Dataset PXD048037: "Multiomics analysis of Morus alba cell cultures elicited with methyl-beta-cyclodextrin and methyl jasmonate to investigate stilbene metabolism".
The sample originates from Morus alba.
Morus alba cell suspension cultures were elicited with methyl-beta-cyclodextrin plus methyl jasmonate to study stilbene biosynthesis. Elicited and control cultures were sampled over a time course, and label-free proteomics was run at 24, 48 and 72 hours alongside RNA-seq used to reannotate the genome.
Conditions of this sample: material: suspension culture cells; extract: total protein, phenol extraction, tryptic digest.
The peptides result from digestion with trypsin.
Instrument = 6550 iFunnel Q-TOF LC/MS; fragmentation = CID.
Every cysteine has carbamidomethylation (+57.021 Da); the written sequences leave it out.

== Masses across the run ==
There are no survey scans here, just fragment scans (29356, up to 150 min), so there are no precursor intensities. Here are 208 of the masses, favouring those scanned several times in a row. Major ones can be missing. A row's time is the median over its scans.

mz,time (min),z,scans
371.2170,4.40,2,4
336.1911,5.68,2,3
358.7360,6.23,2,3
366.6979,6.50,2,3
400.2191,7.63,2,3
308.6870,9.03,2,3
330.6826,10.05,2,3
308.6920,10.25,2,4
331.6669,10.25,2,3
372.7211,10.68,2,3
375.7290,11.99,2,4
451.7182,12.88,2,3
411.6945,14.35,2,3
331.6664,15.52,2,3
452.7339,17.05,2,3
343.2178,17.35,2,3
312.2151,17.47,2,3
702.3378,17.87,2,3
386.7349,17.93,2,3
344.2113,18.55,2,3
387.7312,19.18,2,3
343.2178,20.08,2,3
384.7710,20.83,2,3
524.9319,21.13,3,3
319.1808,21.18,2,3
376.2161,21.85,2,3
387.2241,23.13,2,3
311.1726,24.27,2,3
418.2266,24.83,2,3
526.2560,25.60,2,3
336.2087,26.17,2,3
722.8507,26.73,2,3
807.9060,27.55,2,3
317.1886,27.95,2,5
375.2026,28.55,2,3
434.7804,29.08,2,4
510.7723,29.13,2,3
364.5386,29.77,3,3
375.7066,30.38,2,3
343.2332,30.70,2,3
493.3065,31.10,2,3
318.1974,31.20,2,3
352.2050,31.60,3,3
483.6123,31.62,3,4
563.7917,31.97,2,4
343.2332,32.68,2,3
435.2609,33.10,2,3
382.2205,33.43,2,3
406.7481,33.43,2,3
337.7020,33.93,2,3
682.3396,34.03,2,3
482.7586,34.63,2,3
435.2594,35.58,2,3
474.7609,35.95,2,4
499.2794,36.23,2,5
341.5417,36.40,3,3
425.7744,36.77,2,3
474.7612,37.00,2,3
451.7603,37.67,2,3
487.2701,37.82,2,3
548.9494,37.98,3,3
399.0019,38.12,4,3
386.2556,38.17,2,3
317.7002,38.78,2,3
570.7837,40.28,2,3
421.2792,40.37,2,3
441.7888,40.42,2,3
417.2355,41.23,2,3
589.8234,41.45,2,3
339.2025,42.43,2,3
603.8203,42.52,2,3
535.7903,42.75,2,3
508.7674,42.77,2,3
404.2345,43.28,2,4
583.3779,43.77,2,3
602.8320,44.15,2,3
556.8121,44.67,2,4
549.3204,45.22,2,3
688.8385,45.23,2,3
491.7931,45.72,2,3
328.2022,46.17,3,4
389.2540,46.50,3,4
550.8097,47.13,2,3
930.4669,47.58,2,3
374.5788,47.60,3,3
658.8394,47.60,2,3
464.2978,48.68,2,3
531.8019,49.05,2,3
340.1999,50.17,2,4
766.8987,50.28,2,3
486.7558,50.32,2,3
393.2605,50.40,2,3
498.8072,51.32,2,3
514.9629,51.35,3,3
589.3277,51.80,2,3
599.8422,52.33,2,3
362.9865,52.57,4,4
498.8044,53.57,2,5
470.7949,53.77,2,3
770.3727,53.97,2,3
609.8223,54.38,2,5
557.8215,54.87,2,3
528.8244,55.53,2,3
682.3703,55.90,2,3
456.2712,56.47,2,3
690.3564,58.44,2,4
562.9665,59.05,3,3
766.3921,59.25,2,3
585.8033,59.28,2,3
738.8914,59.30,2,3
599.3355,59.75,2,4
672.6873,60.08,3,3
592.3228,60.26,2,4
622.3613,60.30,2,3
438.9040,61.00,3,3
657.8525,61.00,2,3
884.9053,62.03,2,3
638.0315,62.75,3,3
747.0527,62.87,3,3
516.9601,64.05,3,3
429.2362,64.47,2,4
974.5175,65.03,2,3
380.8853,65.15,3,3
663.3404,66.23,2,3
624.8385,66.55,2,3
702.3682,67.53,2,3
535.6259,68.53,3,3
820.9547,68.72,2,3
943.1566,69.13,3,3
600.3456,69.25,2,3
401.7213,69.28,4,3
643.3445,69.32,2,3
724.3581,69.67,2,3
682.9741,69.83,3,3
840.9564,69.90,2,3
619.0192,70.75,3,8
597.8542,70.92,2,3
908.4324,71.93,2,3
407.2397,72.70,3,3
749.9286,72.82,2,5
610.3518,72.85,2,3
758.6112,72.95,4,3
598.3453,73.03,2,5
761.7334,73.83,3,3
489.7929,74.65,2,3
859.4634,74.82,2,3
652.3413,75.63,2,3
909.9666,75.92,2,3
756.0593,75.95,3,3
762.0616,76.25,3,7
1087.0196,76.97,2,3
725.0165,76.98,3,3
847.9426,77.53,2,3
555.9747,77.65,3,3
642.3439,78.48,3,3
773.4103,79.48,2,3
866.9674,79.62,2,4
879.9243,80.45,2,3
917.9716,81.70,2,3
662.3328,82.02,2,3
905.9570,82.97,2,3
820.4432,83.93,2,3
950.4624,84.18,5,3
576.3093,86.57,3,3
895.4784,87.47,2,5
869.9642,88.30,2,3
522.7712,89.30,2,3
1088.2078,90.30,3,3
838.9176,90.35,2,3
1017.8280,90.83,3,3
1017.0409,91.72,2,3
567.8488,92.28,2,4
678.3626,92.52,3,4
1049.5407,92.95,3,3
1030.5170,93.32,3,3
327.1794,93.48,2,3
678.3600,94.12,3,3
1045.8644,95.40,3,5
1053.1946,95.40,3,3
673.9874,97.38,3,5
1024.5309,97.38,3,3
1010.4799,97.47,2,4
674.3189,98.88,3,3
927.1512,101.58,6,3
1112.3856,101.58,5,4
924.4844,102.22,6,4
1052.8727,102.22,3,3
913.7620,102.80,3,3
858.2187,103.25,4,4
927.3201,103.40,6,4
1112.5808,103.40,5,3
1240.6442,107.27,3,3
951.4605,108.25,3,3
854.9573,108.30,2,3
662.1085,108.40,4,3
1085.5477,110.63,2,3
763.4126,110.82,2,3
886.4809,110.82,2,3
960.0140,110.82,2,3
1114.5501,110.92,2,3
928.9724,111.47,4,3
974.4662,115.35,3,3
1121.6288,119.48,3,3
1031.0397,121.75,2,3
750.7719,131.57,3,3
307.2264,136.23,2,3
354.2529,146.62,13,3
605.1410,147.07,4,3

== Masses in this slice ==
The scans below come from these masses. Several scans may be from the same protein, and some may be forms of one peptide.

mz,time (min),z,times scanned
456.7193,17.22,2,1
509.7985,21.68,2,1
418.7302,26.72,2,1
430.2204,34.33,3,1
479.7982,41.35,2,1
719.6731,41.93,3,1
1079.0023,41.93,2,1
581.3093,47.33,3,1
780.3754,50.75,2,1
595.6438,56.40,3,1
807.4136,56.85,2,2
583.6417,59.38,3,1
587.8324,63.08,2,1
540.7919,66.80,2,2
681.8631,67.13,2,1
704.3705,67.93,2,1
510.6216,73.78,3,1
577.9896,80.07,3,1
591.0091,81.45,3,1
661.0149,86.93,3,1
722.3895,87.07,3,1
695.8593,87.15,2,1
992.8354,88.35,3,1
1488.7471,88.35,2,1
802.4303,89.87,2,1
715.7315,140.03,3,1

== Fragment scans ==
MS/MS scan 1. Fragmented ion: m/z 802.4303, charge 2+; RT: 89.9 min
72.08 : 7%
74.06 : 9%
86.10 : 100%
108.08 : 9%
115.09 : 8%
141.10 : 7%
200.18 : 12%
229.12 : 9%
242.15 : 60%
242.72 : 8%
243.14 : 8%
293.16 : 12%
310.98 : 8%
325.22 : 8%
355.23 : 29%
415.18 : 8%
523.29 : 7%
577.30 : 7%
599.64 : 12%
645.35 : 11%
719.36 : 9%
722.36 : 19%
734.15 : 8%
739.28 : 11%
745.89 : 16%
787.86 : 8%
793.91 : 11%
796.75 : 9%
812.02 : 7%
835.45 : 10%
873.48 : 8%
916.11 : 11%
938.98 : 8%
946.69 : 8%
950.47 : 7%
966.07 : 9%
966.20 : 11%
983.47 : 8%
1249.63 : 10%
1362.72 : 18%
Best match: IQLADLDLAEFDIK
Probability: 85%
Other candidates: none close
Marked peaks: imm(L/I) at 86.10, internal DL at 229.12, b(2) at 242.15, b(3) at 355.23, internal ADLD at 415.18, b(5)-H2O at 523.29, y(6) at 722.36, y(13) 2+ at 745.89, parent-NH3 2+ at 793.91, y(7) at 835.45, y(8) at 950.47, y(11) at 1249.63, y(12) at 1362.72

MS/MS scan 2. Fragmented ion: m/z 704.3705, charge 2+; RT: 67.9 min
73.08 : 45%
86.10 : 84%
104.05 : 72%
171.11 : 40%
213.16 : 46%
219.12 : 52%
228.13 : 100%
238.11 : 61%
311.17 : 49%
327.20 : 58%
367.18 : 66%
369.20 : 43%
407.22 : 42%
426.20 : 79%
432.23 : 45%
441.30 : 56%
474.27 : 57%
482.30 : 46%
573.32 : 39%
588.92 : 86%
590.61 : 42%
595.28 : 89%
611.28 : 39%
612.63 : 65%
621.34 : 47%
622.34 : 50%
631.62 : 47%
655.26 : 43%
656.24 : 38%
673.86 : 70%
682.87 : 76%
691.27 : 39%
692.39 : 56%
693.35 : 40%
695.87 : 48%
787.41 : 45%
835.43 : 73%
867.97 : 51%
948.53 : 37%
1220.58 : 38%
Best match: IGSAMLDVFK[+43.0058]QR
Probability: 30%
Other candidates: none close
Marked peaks: imm(L/I) at 86.10, imm(M) at 104.05, b(2) at 171.11, b(4)-H2O at 311.17, y(3) at 474.27, b(6) at 573.32, y(4) at 621.34, parent-NH3 2+ at 695.87, b(8) at 787.41, y(6) at 835.43, y(7) at 948.53, y(10)-NH3 at 1220.58

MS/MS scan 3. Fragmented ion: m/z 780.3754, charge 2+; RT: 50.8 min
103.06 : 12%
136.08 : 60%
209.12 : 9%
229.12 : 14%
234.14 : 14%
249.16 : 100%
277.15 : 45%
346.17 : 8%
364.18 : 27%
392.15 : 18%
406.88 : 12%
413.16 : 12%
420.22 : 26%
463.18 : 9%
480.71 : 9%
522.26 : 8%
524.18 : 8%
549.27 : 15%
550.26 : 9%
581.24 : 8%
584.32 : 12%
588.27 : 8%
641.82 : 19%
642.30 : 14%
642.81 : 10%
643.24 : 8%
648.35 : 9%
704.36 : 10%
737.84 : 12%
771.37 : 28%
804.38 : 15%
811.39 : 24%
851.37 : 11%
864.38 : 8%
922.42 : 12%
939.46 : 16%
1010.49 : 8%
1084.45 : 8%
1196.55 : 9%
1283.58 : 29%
Best match: YLSGEAQYVEWSK
Probability: 99%
Other candidates: none close
Marked peaks: imm(Y) at 136.08, internal VE at 229.12, y(2) at 234.14, a(2) at 249.16, b(2) at 277.15, b(3)-H2O at 346.17, b(3) at 364.18, y(3) at 420.22, a(5) at 522.26, y(4) at 549.27, b(5) at 550.26, y(11) 2+ at 642.30, y(5) at 648.35, parent-H2O 2+ at 771.37, y(6) at 811.39, y(7)-NH3 at 922.42, y(7) at 939.46, y(8) at 1010.49, y(10) at 1196.55, y(11) at 1283.58

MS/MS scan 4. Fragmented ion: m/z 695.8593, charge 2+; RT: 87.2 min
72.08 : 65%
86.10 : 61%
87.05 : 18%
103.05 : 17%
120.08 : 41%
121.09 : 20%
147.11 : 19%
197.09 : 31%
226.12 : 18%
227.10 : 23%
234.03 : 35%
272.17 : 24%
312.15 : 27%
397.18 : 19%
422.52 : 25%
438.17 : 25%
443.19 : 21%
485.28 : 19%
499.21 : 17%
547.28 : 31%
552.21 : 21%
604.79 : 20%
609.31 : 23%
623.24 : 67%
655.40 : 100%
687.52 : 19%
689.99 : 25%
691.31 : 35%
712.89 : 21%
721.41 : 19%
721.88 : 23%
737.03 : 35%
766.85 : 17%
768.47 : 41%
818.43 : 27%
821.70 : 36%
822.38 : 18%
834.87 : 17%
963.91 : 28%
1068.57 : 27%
Best match: [+27.9949]-FFDNAIGINVPR
Probability: 90%
Other candidates: none close
Marked peaks: imm(V) at 72.08, imm(L/I) at 86.10, imm(F) at 120.08, y(2) at 272.17, b(3) at 438.17, y(4) at 485.28, b(4) at 552.21, b(5) at 623.24, y(6) at 655.40, y(7) at 768.47, y(10) at 1068.57

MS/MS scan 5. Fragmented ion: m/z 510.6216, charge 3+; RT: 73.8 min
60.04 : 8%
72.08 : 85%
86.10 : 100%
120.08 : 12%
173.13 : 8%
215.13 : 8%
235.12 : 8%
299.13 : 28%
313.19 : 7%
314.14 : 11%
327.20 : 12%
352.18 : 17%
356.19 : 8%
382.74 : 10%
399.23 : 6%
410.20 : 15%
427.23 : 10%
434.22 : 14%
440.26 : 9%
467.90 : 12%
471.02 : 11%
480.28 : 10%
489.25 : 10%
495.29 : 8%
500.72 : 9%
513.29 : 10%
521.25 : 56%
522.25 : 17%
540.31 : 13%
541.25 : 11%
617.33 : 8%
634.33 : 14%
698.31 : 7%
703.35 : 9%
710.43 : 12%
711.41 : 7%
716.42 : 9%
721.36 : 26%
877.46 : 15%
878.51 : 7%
Best match: LGANAILGVSLSVCR
Probability: 99%
Other candidates: none close
Marked peaks: imm(V) at 72.08, imm(L/I) at 86.10, internal GANA at 314.14, y(6)-H2O 2+ at 352.18, b(4) at 356.19, b(5)-NH3 at 410.20, b(5) at 427.23, y(3) at 434.22, y(4) at 521.25, b(6) at 540.31, y(5) at 634.33, y(6)-H2O at 703.35, b(8) at 710.43, y(6) at 721.36, y(8) at 877.46, b(10)-H2O at 878.51

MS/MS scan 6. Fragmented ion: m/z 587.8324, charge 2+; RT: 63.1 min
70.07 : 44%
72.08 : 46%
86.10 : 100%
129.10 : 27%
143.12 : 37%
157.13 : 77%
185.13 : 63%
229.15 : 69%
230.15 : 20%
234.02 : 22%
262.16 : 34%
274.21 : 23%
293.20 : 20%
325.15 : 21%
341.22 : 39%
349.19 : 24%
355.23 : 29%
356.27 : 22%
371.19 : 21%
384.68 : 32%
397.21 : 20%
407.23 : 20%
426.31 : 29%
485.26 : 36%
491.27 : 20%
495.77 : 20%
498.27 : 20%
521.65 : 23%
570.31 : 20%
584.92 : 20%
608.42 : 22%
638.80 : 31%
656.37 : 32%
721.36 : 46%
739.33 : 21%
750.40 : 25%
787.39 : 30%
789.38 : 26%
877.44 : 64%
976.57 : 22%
Compared with scan 5, this peptide measures about 355.19 Da lighter. The peaks in common include scan 5's y(6) and y(8). Shifted by that mass: scan 5's b(8) to 355.23 (b(4) here).
Best match: AILGVSLSVCR
Probability: 55%
Other candidates: none close
Marked peaks: imm(V) at 72.08, imm(L/I) at 86.10, a(2) at 157.13, b(2) at 185.13, b(4) at 355.23, y(9) 2+ at 495.77, y(6) at 721.36, y(8) at 877.44

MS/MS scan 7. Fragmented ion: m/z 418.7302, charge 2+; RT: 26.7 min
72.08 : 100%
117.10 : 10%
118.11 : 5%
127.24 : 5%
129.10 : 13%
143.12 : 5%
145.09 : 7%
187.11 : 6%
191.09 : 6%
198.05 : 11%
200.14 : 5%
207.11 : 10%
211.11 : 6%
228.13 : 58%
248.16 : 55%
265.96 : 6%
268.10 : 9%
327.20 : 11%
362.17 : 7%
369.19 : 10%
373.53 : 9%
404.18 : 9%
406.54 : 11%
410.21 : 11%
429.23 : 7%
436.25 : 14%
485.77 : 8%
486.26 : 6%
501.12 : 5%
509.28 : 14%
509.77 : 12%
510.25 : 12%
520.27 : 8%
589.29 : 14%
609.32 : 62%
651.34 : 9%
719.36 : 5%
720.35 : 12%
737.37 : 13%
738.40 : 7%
Best match: VQVFDTK
Probability: 90%
Other candidates: none close
Marked peaks: imm(V) at 72.08, y(1)-H2O at 129.10, a(2) at 200.14, b(2)-NH3 at 211.11, b(2) at 228.13, y(2) at 248.16, b(3) at 327.20, internal VFD at 362.17, parent-NH3 2+ at 410.21, y(4) at 510.25, b(5) at 589.29, y(5) at 609.32, y(6)-H2O at 719.36, y(6)-NH3 at 720.35, y(6) at 737.37

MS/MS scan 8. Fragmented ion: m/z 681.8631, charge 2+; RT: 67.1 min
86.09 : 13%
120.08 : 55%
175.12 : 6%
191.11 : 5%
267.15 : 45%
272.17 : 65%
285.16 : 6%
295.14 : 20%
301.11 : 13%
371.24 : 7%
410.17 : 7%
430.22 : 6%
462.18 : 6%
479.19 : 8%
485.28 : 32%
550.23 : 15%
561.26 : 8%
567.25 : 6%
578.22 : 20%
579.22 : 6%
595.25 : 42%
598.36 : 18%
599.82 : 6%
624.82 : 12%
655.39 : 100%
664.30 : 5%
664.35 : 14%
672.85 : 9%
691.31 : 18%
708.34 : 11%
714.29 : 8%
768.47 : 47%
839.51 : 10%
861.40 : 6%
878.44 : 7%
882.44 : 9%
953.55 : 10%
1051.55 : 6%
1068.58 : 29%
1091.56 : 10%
Compared with scan 4, the neutral mass is about 27.99 Da lighter. The peaks in common include scan 4's y(2), y(4), y(6), y(7) and y(10). Moved by the same mass: that scan's b(3) to 410.17, b(5) to 595.25.
Best match: FFDNAIGINVPR
Probability: 99%
Other candidates: none close
Marked peaks: imm(L/I) at 86.09, imm(F) at 120.08, y(1) at 175.12, a(2) at 267.15, y(2) at 272.17, internal GIN at 285.16, b(2) at 295.14, internal DNA at 301.11, y(3) at 371.24, b(3) at 410.17, y(4) at 485.28, b(5)-NH3 at 578.22, b(5) at 595.25, y(5) at 598.36, y(11)-NH3 2+ at 599.82, y(6) at 655.39, parent-H2O 2+ at 672.85, b(6)-NH3 at 691.31, b(6) at 708.34, y(7) at 768.47, y(8) at 839.51, b(8)-NH3 at 861.40, b(8) at 878.44, y(9) at 953.55, y(10)-NH3 at 1051.55, y(10) at 1068.58, b(10) at 1091.56

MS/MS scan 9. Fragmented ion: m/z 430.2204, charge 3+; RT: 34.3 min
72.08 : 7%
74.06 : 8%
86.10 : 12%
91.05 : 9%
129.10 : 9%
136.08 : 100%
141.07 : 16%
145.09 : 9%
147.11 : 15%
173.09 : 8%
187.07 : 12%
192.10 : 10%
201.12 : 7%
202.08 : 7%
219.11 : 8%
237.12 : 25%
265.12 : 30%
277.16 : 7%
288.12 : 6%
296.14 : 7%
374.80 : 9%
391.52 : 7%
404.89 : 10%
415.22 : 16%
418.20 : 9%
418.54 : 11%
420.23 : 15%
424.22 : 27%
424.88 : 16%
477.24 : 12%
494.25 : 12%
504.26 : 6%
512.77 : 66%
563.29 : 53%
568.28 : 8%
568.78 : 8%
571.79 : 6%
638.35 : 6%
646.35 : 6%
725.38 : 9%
Best match: YTADLSDKFTK
Probability: 99%
Other candidates: none close
Marked peaks: imm(L/I) at 86.10, y(1)-H2O at 129.10, imm(Y) at 136.08, y(1) at 147.11, internal AD at 187.07, internal LS at 201.12, a(2) at 237.12, b(2) at 265.12, internal TAD at 288.12, parent-H2O 3+ at 424.22, y(8) 2+ at 477.24, y(9)-NH3 2+ at 504.26, y(9) 2+ at 512.77, y(10) 2+ at 563.29, y(5) at 638.35, y(6) at 725.38

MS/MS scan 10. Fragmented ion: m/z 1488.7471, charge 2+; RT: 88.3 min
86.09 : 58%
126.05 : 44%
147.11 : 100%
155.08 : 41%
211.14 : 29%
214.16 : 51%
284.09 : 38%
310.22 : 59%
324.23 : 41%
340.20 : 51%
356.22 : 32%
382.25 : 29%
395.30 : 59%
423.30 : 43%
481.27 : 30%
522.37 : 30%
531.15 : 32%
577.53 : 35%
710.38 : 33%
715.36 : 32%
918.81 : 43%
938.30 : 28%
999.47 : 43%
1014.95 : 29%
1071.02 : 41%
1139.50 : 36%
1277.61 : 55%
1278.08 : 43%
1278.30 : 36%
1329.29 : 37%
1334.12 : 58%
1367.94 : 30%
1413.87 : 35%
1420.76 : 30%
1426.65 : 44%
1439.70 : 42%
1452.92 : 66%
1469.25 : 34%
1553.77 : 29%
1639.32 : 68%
Best match: VPILPGNVYAINDALSAEGAADDYETGLK
Probability: 60%
Other candidates: none close
Marked peaks: imm(L/I) at 86.09, y(1) at 147.11, b(3) at 310.22, b(4) at 423.30, y(6) at 710.38, y(11) at 1139.50, y(25) 2+ at 1277.61, y(26) 2+ at 1334.12, b(14)-NH3 at 1420.76, y(14) at 1426.65

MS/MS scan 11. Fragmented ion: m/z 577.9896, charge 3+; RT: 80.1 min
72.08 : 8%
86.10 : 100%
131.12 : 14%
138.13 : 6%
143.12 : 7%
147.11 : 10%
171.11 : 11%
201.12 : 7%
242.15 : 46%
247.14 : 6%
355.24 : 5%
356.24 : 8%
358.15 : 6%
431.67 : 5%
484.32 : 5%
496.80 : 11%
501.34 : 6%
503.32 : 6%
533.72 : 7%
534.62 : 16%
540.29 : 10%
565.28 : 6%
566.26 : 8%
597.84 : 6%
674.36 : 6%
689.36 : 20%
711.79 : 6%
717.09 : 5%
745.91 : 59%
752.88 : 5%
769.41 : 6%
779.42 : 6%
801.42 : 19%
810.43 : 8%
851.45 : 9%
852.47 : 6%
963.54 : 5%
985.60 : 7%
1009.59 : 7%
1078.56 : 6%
Against scan 1, this peptide measures about 128.10 Da heavier. Recurring here: that scan's b(2) and b(3). Shifted by that mass: that scan's y(7) to 963.54 (y(8) here), y(8) to 1078.56 (y(9) here).
Best match: IQLADLDLAEFDIKK
Probability: 99%
Other candidates: none close
Marked peaks: imm(L/I) at 86.10, y(1) at 147.11, b(2) at 242.15, b(3) at 355.24, y(4) at 503.32, y(14) 3+ at 540.29, y(12) 2+ at 689.36, y(13) 2+ at 745.91, b(7) at 769.41, y(6) at 779.42, y(14)-NH3 2+ at 801.42, y(8) at 963.54, y(9) at 1078.56

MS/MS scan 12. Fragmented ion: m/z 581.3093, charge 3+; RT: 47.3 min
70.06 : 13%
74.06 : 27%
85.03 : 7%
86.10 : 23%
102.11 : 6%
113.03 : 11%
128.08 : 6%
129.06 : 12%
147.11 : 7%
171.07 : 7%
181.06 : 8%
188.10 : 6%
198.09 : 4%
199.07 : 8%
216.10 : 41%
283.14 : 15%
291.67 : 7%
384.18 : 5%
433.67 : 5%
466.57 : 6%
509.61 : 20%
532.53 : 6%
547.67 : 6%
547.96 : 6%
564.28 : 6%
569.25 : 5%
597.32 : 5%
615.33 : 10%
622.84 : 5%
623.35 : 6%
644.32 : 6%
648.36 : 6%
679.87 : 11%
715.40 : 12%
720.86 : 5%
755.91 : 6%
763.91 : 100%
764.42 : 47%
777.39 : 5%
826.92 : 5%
Best match: TNPANPSIELGPEFKK
Probability: 90%
Other candidates: none close
Marked peaks: imm(P) at 70.06, y(1) 2+ at 74.06, imm(L/I) at 86.10, y(1) at 147.11, a(2) at 188.10, b(2)-H2O at 198.09, b(2)-NH3 at 199.07, b(2) at 216.10, b(4) at 384.18, internal PSIELG at 597.32, y(11) 2+ at 622.84, y(5) at 648.36, y(12) 2+ at 679.87, y(13) 2+ at 715.40, y(14) 2+ at 763.91, b(8)-H2O at 777.39

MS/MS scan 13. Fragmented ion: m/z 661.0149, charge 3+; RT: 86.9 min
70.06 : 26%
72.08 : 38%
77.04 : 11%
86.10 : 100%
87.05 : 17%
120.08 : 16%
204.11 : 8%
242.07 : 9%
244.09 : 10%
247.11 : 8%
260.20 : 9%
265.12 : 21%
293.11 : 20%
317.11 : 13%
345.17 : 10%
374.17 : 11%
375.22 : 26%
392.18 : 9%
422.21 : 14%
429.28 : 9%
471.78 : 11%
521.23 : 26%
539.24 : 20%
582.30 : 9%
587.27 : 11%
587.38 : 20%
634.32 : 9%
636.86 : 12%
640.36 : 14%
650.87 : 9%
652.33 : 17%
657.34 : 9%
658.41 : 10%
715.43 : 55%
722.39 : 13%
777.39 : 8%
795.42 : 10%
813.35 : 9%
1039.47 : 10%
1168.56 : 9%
Best match: no peptide assigned

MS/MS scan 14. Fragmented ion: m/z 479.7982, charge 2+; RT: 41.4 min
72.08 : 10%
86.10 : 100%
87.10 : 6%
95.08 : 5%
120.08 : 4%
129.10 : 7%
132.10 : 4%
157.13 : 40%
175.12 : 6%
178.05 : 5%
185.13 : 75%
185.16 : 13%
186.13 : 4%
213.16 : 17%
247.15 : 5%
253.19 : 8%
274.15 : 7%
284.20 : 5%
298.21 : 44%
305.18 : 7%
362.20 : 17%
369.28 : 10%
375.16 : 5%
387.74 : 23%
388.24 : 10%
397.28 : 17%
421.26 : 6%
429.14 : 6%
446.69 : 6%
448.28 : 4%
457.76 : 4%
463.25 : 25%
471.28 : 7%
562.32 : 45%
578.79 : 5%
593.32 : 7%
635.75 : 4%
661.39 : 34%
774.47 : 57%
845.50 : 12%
Best match: IALVVTGTGK
Probability: 99%
Other candidates: none close
Marked peaks: imm(V) at 72.08, imm(L/I) at 86.10, imm(L/I) iso1 at 87.10, y(1)-H2O at 129.10, a(2) at 157.13, b(2) at 185.13, internal ALV at 284.20, b(3) at 298.21, y(3) at 305.18, y(4) at 362.20, y(8) 2+ at 387.74, b(4) at 397.28, y(5) at 463.25, parent-NH3 2+ at 471.28, y(6) at 562.32, y(7) at 661.39, y(8) at 774.47, y(9) at 845.50

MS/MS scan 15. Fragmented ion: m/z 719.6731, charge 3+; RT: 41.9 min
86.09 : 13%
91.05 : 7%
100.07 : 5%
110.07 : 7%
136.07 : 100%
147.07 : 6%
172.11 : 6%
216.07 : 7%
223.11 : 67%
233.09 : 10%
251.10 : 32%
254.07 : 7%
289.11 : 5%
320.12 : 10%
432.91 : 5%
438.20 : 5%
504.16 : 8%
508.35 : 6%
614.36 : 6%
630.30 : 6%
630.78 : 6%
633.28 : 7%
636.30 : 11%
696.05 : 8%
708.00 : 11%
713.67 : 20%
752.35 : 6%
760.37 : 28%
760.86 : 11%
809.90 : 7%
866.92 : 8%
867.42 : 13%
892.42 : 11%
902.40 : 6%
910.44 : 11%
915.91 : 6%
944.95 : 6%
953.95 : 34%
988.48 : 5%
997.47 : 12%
Best match: YSSSNVEIHTFNQSQYPR
Probability: 90%
Other candidates: none close
Marked peaks: imm(L/I) at 86.09, imm(H) at 110.07, imm(Y) at 136.07, a(2) at 223.11, b(2)-H2O at 233.09, b(2) at 251.10, y(7)-NH3 2+ at 438.20, y(10)-H2O 2+ at 630.30, y(10)-NH3 2+ at 630.78, y(16) 3+ at 636.30, parent-H2O 3+ at 713.67, y(12) 2+ at 760.37, y(13) 2+ at 809.90, y(14) 2+ at 866.92, y(14) 2+ iso1 at 867.42, y(7) at 892.42, y(15) 2+ at 910.44, y(16)-H2O 2+ at 944.95, y(16) 2+ at 953.95, y(17)-H2O 2+ at 988.48, y(17) 2+ at 997.47

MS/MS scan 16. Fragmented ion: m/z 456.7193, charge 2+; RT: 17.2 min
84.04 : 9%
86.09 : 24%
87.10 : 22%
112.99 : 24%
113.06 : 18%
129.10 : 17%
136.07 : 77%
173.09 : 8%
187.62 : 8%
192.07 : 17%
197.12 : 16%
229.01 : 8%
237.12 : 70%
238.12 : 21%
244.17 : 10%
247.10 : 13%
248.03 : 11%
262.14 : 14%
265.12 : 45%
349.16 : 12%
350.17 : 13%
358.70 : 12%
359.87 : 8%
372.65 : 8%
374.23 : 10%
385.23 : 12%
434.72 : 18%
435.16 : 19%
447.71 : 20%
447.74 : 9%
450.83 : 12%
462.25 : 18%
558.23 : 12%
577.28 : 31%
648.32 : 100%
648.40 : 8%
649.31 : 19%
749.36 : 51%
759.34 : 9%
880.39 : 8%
Best match: YTADLSDK
Probability: 99%
Other candidates: none close
Marked peaks: imm(L/I) at 86.09, imm(Y) at 136.07, internal TA at 173.09, a(2) at 237.12, b(2)-H2O at 247.10, y(2) at 262.14, b(2) at 265.12, parent-H2O 2+ at 447.71, y(4) at 462.25, y(5) at 577.28, y(6) at 648.32, y(7) at 749.36

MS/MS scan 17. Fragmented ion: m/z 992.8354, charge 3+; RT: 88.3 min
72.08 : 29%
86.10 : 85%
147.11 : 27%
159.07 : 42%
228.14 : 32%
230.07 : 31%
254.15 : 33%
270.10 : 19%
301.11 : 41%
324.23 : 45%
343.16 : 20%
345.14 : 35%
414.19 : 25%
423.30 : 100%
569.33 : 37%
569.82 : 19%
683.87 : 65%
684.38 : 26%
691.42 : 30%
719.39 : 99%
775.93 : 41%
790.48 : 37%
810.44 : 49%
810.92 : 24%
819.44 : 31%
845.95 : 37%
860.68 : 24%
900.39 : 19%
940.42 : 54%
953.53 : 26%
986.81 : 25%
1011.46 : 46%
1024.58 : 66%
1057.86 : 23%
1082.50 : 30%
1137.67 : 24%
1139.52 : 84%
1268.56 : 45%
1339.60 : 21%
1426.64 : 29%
Best match: VPILPGNVYAINDALSAEGAADDYETGLK
Probability: 90%
Other candidates: none close
Marked peaks: imm(V) at 72.08, imm(L/I) at 86.10, internal SA at 159.07, internal IN at 228.14, internal NDA at 301.11, internal PIL at 324.23, internal IND at 343.16, b(4) at 423.30, b(7) at 691.42, b(8) at 790.48, y(8) at 940.42, b(9) at 953.53, y(9) at 1011.46, b(10) at 1024.58, y(10) at 1082.50, b(11) at 1137.67, y(11) at 1139.52, y(12) at 1268.56, y(13) at 1339.60, y(14) at 1426.64

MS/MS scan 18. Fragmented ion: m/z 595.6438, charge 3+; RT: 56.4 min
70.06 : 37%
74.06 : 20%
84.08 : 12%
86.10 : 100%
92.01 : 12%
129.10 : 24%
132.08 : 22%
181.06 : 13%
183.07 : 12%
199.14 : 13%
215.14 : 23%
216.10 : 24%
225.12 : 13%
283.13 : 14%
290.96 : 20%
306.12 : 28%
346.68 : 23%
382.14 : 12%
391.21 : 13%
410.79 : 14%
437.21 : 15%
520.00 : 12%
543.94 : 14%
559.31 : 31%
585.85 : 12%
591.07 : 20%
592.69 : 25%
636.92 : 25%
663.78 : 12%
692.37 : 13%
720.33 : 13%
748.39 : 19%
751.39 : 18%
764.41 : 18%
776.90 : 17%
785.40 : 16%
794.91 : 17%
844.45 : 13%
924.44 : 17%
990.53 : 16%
Best match: TNPANPSIELGPEFK[+43.0058]K
Probability: 15%
Other candidates: TNPANPSIELGPEFKK[+43.0058] [10%]
Marked peaks, assuming the first: imm(P) at 70.06, y(1) 2+ at 74.06, imm(K-NH3) at 84.08, imm(L/I) at 86.10, b(2) at 216.10, y(12)-H2O 2+ at 692.37, y(6) at 748.39, y(14)-NH3 2+ at 776.90, y(14) 2+ at 785.40, y(7)-NH3 at 844.45, b(9) at 924.44, y(8) at 990.53

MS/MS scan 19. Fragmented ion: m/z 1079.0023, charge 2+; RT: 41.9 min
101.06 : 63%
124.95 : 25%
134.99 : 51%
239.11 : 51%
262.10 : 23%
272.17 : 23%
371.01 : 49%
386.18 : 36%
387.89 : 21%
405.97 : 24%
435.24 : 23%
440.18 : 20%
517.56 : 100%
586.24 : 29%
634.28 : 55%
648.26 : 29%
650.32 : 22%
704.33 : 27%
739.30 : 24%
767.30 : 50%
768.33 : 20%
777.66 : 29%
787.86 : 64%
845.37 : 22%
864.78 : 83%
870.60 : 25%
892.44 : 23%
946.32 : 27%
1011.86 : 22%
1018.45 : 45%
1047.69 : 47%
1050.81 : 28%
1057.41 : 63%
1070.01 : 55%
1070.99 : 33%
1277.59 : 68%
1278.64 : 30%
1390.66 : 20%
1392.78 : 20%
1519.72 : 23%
Best match: YSSSNVEIHTFNQSQYPR
Probability: 90%
Other candidates: none close
Marked peaks: y(2) at 272.17, y(3) at 435.24, y(5) at 650.32, y(7) at 892.44, parent-H2O 2+ at 1070.01, y(10) at 1277.59, y(12) at 1519.72

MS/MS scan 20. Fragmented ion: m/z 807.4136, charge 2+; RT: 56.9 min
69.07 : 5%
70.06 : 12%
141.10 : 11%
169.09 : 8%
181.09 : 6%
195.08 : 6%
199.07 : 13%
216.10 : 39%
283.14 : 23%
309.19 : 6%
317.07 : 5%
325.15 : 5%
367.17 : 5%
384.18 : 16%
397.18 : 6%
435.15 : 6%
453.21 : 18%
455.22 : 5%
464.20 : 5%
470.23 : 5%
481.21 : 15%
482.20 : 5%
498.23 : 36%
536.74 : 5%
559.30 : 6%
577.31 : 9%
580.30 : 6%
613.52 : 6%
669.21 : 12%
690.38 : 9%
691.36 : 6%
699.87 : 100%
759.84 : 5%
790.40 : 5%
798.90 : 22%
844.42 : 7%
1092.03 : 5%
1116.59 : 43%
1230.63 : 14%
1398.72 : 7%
Compared with scan 12, the neutral mass is about 128.09 Da lighter. The peaks in common include scan 12's b(2) and b(4). Moved by the same mass, divided by the ion's charge: that scan's y(14) 2+ to 699.87 (y(13) 2+ here).
Best match: TNPANPSIELGPEFK
Probability: 90%
Other candidates: none close
Marked peaks: imm(P) at 70.06, b(2)-NH3 at 199.07, b(2) at 216.10, internal NPA at 283.14, b(4)-NH3 at 367.17, b(4) at 384.18, b(5)-NH3 at 481.21, b(5) at 498.23, y(5)-H2O at 559.30, y(5) at 577.31, internal PANPSI at 580.30, y(6) at 690.38, y(13)-NH3 2+ at 691.36, y(13) 2+ at 699.87, parent-NH3 2+ at 798.90, y(10) at 1116.59, y(11) at 1230.63, y(13) at 1398.72

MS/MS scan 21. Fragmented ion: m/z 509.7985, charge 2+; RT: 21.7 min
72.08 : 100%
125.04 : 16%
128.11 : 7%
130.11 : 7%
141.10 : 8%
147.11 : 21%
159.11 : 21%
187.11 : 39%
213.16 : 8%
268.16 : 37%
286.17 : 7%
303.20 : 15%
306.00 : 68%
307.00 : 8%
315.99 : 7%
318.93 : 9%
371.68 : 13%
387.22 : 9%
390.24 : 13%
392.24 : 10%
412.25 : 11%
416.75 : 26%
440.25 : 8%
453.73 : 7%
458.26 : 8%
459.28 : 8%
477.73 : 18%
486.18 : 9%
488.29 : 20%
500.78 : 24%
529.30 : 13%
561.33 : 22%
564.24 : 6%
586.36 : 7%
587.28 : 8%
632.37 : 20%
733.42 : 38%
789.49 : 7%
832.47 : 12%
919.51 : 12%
Best match: VSVTAK[+43.0058]SGVK
Probability: 90%
Other candidates: none close
Marked peaks: imm(V) at 72.08, y(1) at 147.11, a(2) at 159.11, b(2) at 187.11, b(3)-H2O at 268.16, y(3) at 303.20, b(4) at 387.22, y(4) at 390.24, y(8) 2+ at 416.75, b(5)-H2O at 440.25, b(5) at 458.26, parent-H2O 2+ at 500.78, y(5) at 561.33, y(6) at 632.37, y(7) at 733.42, y(8) at 832.47, y(9) at 919.51

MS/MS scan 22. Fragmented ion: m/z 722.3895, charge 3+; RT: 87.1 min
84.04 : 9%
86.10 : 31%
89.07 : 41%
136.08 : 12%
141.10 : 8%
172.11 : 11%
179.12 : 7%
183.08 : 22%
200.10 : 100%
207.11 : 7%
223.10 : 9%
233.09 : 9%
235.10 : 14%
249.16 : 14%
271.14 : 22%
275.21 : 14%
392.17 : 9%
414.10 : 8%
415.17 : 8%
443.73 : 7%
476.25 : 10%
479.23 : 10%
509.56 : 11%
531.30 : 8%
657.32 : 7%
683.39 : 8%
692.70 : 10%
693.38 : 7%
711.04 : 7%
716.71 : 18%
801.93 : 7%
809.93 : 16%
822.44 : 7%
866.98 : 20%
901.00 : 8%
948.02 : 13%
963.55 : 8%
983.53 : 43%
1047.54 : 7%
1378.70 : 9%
Best match: AQAYIQLADLDLAEFDIKK
Probability: 90%
Other candidates: none close
Marked peaks: imm(E-H2O) at 84.04, imm(L/I) at 86.10, imm(Y) at 136.08, a(2) at 172.11, b(2)-NH3 at 183.08, b(2) at 200.10, internal AY-CO at 207.11, internal AY at 235.10, b(3) at 271.14, y(2) at 275.21, internal QAYI at 476.25, parent-NH3 3+ at 716.71, y(14) 2+ at 809.93, y(16) 2+ at 948.02, y(8) at 963.55, y(17) 2+ at 983.53, y(18) 2+ at 1047.54

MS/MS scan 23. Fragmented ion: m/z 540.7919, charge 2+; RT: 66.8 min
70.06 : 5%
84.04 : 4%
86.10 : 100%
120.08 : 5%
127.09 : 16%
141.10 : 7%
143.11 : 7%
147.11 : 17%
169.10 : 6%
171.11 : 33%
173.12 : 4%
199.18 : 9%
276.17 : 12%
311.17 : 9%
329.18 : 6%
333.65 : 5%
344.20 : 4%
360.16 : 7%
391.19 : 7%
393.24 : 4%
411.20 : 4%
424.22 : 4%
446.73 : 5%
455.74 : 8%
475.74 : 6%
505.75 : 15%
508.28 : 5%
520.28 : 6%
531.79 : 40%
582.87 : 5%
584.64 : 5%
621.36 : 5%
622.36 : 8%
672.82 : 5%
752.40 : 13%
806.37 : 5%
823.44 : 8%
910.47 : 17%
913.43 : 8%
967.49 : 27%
Best match: IGSAMLDVFK
Probability: 99%
Other candidates: none close
Marked peaks: imm(L/I) at 86.10, imm(F) at 120.08, y(1) at 147.11, b(2) at 171.11, b(4)-H2O at 311.17, b(4) at 329.18, internal MLD at 360.16, y(3) at 393.24, y(8)-H2O 2+ at 446.73, y(8) 2+ at 455.74, y(9)-NH3 2+ at 475.74, y(4) at 508.28, parent-H2O 2+ at 531.79, y(5) at 621.36, y(6) at 752.40, y(7) at 823.44, y(8) at 910.47, y(9) at 967.49

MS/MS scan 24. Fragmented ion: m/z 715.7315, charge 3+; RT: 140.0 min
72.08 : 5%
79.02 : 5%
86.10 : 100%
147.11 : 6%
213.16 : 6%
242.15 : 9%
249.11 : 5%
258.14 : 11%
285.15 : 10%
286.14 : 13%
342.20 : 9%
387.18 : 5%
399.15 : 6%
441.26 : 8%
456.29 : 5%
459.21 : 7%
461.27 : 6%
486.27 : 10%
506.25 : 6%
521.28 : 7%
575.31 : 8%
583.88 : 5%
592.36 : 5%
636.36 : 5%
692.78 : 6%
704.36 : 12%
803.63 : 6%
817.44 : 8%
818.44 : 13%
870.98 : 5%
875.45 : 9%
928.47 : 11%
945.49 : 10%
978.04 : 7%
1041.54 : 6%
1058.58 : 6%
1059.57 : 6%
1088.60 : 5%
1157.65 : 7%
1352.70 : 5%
Best match: DGLTFLDLIVIQIENLNSK
Probability: 99%
Other candidates: none close
Marked peaks: imm(V) at 72.08, imm(L/I) at 86.10, y(1) at 147.11, internal IQ at 242.15, a(3) at 258.14, b(3) at 286.14, internal LDL at 342.20, b(4) at 387.18, y(4) at 461.27, y(9)-NH3 2+ at 521.28, y(5) at 575.31, y(6) at 704.36, y(7) at 817.44, y(15)-H2O 2+ at 870.98, b(8) at 875.45, y(8)-NH3 at 928.47, y(8) at 945.49, y(17)-H2O 2+ at 978.04, y(9)-NH3 at 1041.54, y(9) at 1058.58, y(10) at 1157.65

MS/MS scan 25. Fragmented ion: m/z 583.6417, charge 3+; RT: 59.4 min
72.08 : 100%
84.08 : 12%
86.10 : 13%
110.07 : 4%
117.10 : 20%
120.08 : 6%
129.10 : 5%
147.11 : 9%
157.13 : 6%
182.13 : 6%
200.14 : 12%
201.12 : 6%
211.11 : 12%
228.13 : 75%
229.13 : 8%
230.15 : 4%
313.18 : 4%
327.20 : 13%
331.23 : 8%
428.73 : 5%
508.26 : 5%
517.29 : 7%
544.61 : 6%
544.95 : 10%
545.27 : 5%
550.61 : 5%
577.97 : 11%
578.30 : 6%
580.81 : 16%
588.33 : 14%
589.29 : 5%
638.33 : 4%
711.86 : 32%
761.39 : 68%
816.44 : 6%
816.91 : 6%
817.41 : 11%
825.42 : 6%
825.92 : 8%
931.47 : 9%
Against scan 7, this peptide measures about 912.46 Da heavier. Recurring here: that scan's b(2), b(3) and b(5).
Best match: VQVFDTKDDLAADLAK
Probability: 99%
Other candidates: none close
Marked peaks: imm(V) at 72.08, imm(K-NH3) at 84.08, imm(L/I) at 86.10, y(1)-H2O at 129.10, a(2) at 200.14, y(2)-NH3 at 201.12, b(2)-NH3 at 211.11, b(2) at 228.13, b(3) at 327.20, y(3) at 331.23, y(5) at 517.29, y(15) 3+ at 550.61, y(11) 2+ at 580.81, y(6) at 588.33, b(5) at 589.29, y(12) 2+ at 638.33, y(13) 2+ at 711.86, y(14) 2+ at 761.39, y(8) at 816.44, y(15)-NH3 2+ at 816.91, y(15)-NH3 2+ iso1 at 817.41, y(15) 2+ at 825.42, y(15) 2+ iso1 at 825.92, y(9) at 931.47

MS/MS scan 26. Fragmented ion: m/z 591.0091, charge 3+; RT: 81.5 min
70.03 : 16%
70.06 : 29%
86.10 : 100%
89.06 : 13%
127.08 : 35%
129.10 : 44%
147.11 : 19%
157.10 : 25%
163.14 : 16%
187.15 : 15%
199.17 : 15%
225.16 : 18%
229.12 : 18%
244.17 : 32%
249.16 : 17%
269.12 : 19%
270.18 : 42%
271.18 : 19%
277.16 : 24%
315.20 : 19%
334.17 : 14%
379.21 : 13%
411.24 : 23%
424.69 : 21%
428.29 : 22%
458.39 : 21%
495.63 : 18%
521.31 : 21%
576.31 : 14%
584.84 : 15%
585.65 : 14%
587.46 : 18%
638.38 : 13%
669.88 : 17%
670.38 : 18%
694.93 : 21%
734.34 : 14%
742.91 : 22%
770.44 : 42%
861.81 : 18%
Best match: GVLYAVK[+43.0058]NINEVLAPK
Probability: 70%
Other candidates: none close
Marked peaks: imm(P) at 70.06, imm(L/I) at 86.10, a(2) at 129.10, y(1) at 147.11, b(2) at 157.10, y(2) at 244.17, b(3) at 270.18, internal VK[+43.0058] at 271.18, y(3) at 315.20, b(7)-NH3 2+ at 379.21, y(4) at 428.29, y(10)-NH3 2+ at 576.31, y(10) 2+ at 584.84, y(6)-H2O at 638.38, y(12) 2+ at 669.88, y(12) 2+ iso1 at 670.38, y(13)-NH3 2+ at 742.91, y(7) at 770.44

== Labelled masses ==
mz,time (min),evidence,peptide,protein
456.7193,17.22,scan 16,YTADLSDK,Probable 6-phosphogluconolactonase (W9QUG6)
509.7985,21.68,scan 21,VSVTAK[+43.0058]SGVK,UTP--glucose-1-phosphate uridylyltransferase (W9S3E1)
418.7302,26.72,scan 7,VQVFDTK,Probable 6-phosphogluconolactonase (W9QUG6)
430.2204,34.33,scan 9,YTADLSDKFTK,Probable 6-phosphogluconolactonase (W9QUG6)
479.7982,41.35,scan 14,IALVVTGTGK,Probable 6-phosphogluconolactonase (W9QUG6)
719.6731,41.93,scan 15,YSSSNVEIHTFNQSQYPR,UTP--glucose-1-phosphate uridylyltransferase (W9S3E1)
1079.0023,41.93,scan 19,YSSSNVEIHTFNQSQYPR,UTP--glucose-1-phosphate uridylyltransferase (W9S3E1)
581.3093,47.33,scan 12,TNPANPSIELGPEFKK,UTP--glucose-1-phosphate uridylyltransferase (W9S3E1)
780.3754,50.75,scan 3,YLSGEAQYVEWSK,UTP--glucose-1-phosphate uridylyltransferase (W9S3E1)
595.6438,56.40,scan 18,TNPANPSIELGPEFK[+43.0058]K (only a guess),"UTP--glucose-1-phosphate uridylyltransferase (W9S3E1), if the peptide is right"
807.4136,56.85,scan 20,TNPANPSIELGPEFK,UTP--glucose-1-phosphate uridylyltransferase (W9S3E1)
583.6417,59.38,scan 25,VQVFDTKDDLAADLAK,Probable 6-phosphogluconolactonase (W9QUG6)
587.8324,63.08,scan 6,AILGVSLSVCR (uncertain),"phosphopyruvate hydratase (W9SEQ1), if the peptide is right"
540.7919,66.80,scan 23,IGSAMLDVFK,Succinyl-CoA ligase [ADP-forming] subunit alpha-1 (W9QCQ9)
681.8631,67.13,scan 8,FFDNAIGINVPR,UTP--glucose-1-phosphate uridylyltransferase (W9S3E1)
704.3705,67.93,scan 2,IGSAMLDVFK[+43.0058]QR (only a guess),"Succinyl-CoA ligase [ADP-forming] subunit alpha-1 (W9QCQ9), if the peptide is right"
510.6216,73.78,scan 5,LGANAILGVSLSVCR,phosphopyruvate hydratase (W9SEQ1)
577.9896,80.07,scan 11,IQLADLDLAEFDIKK,peptidylprolyl isomerase (W9RDP0)
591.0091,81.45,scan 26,GVLYAVK[+43.0058]NINEVLAPK (uncertain),"phosphopyruvate hydratase (W9SEQ1), if the peptide is right"
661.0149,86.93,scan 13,unknown,-
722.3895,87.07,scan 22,AQAYIQLADLDLAEFDIKK,peptidylprolyl isomerase (W9RDP0)
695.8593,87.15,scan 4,[+27.9949]-FFDNAIGINVPR,UTP--glucose-1-phosphate uridylyltransferase (W9S3E1)
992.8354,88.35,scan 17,VPILPGNVYAINDALSAEGAADDYETGLK,Probable 6-phosphogluconolactonase (W9QUG6)
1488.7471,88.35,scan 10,VPILPGNVYAINDALSAEGAADDYETGLK (uncertain),"Probable 6-phosphogluconolactonase (W9QUG6), if the peptide is right"
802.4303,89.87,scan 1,IQLADLDLAEFDIK,peptidylprolyl isomerase (W9RDP0)
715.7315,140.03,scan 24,DGLTFLDLIVIQIENLNSK,UTP--glucose-1-phosphate uridylyltransferase (W9S3E1)

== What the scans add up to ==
- Scans 1, 11 and 22: 3 peptides of peptidylprolyl isomerase (L484_015821, W9RDP0, Morus notabilis). These scans cover residues 471-489 of its 547 residues.
- Scans 3, 4, 8, 12, 15, 19, 20, 21 and 24: 7 peptides of UTP--glucose-1-phosphate uridylyltransferase (L484_007784, W9S3E1, Morus notabilis). These scans cover residues 44-56, 114-132, 158-175, 350-361, 395-410 and 448-457 of its 688 residues. Scan 18 may belong here too.
- Scans 7, 9, 14, 16, 17 and 25: 6 peptides of Probable 6-phosphogluconolactonase (L484_001657, W9QUG6, Morus notabilis). These scans cover residues 79-105, 170-198 and 274-283 of its 323 residues. Scan 10 may belong here too.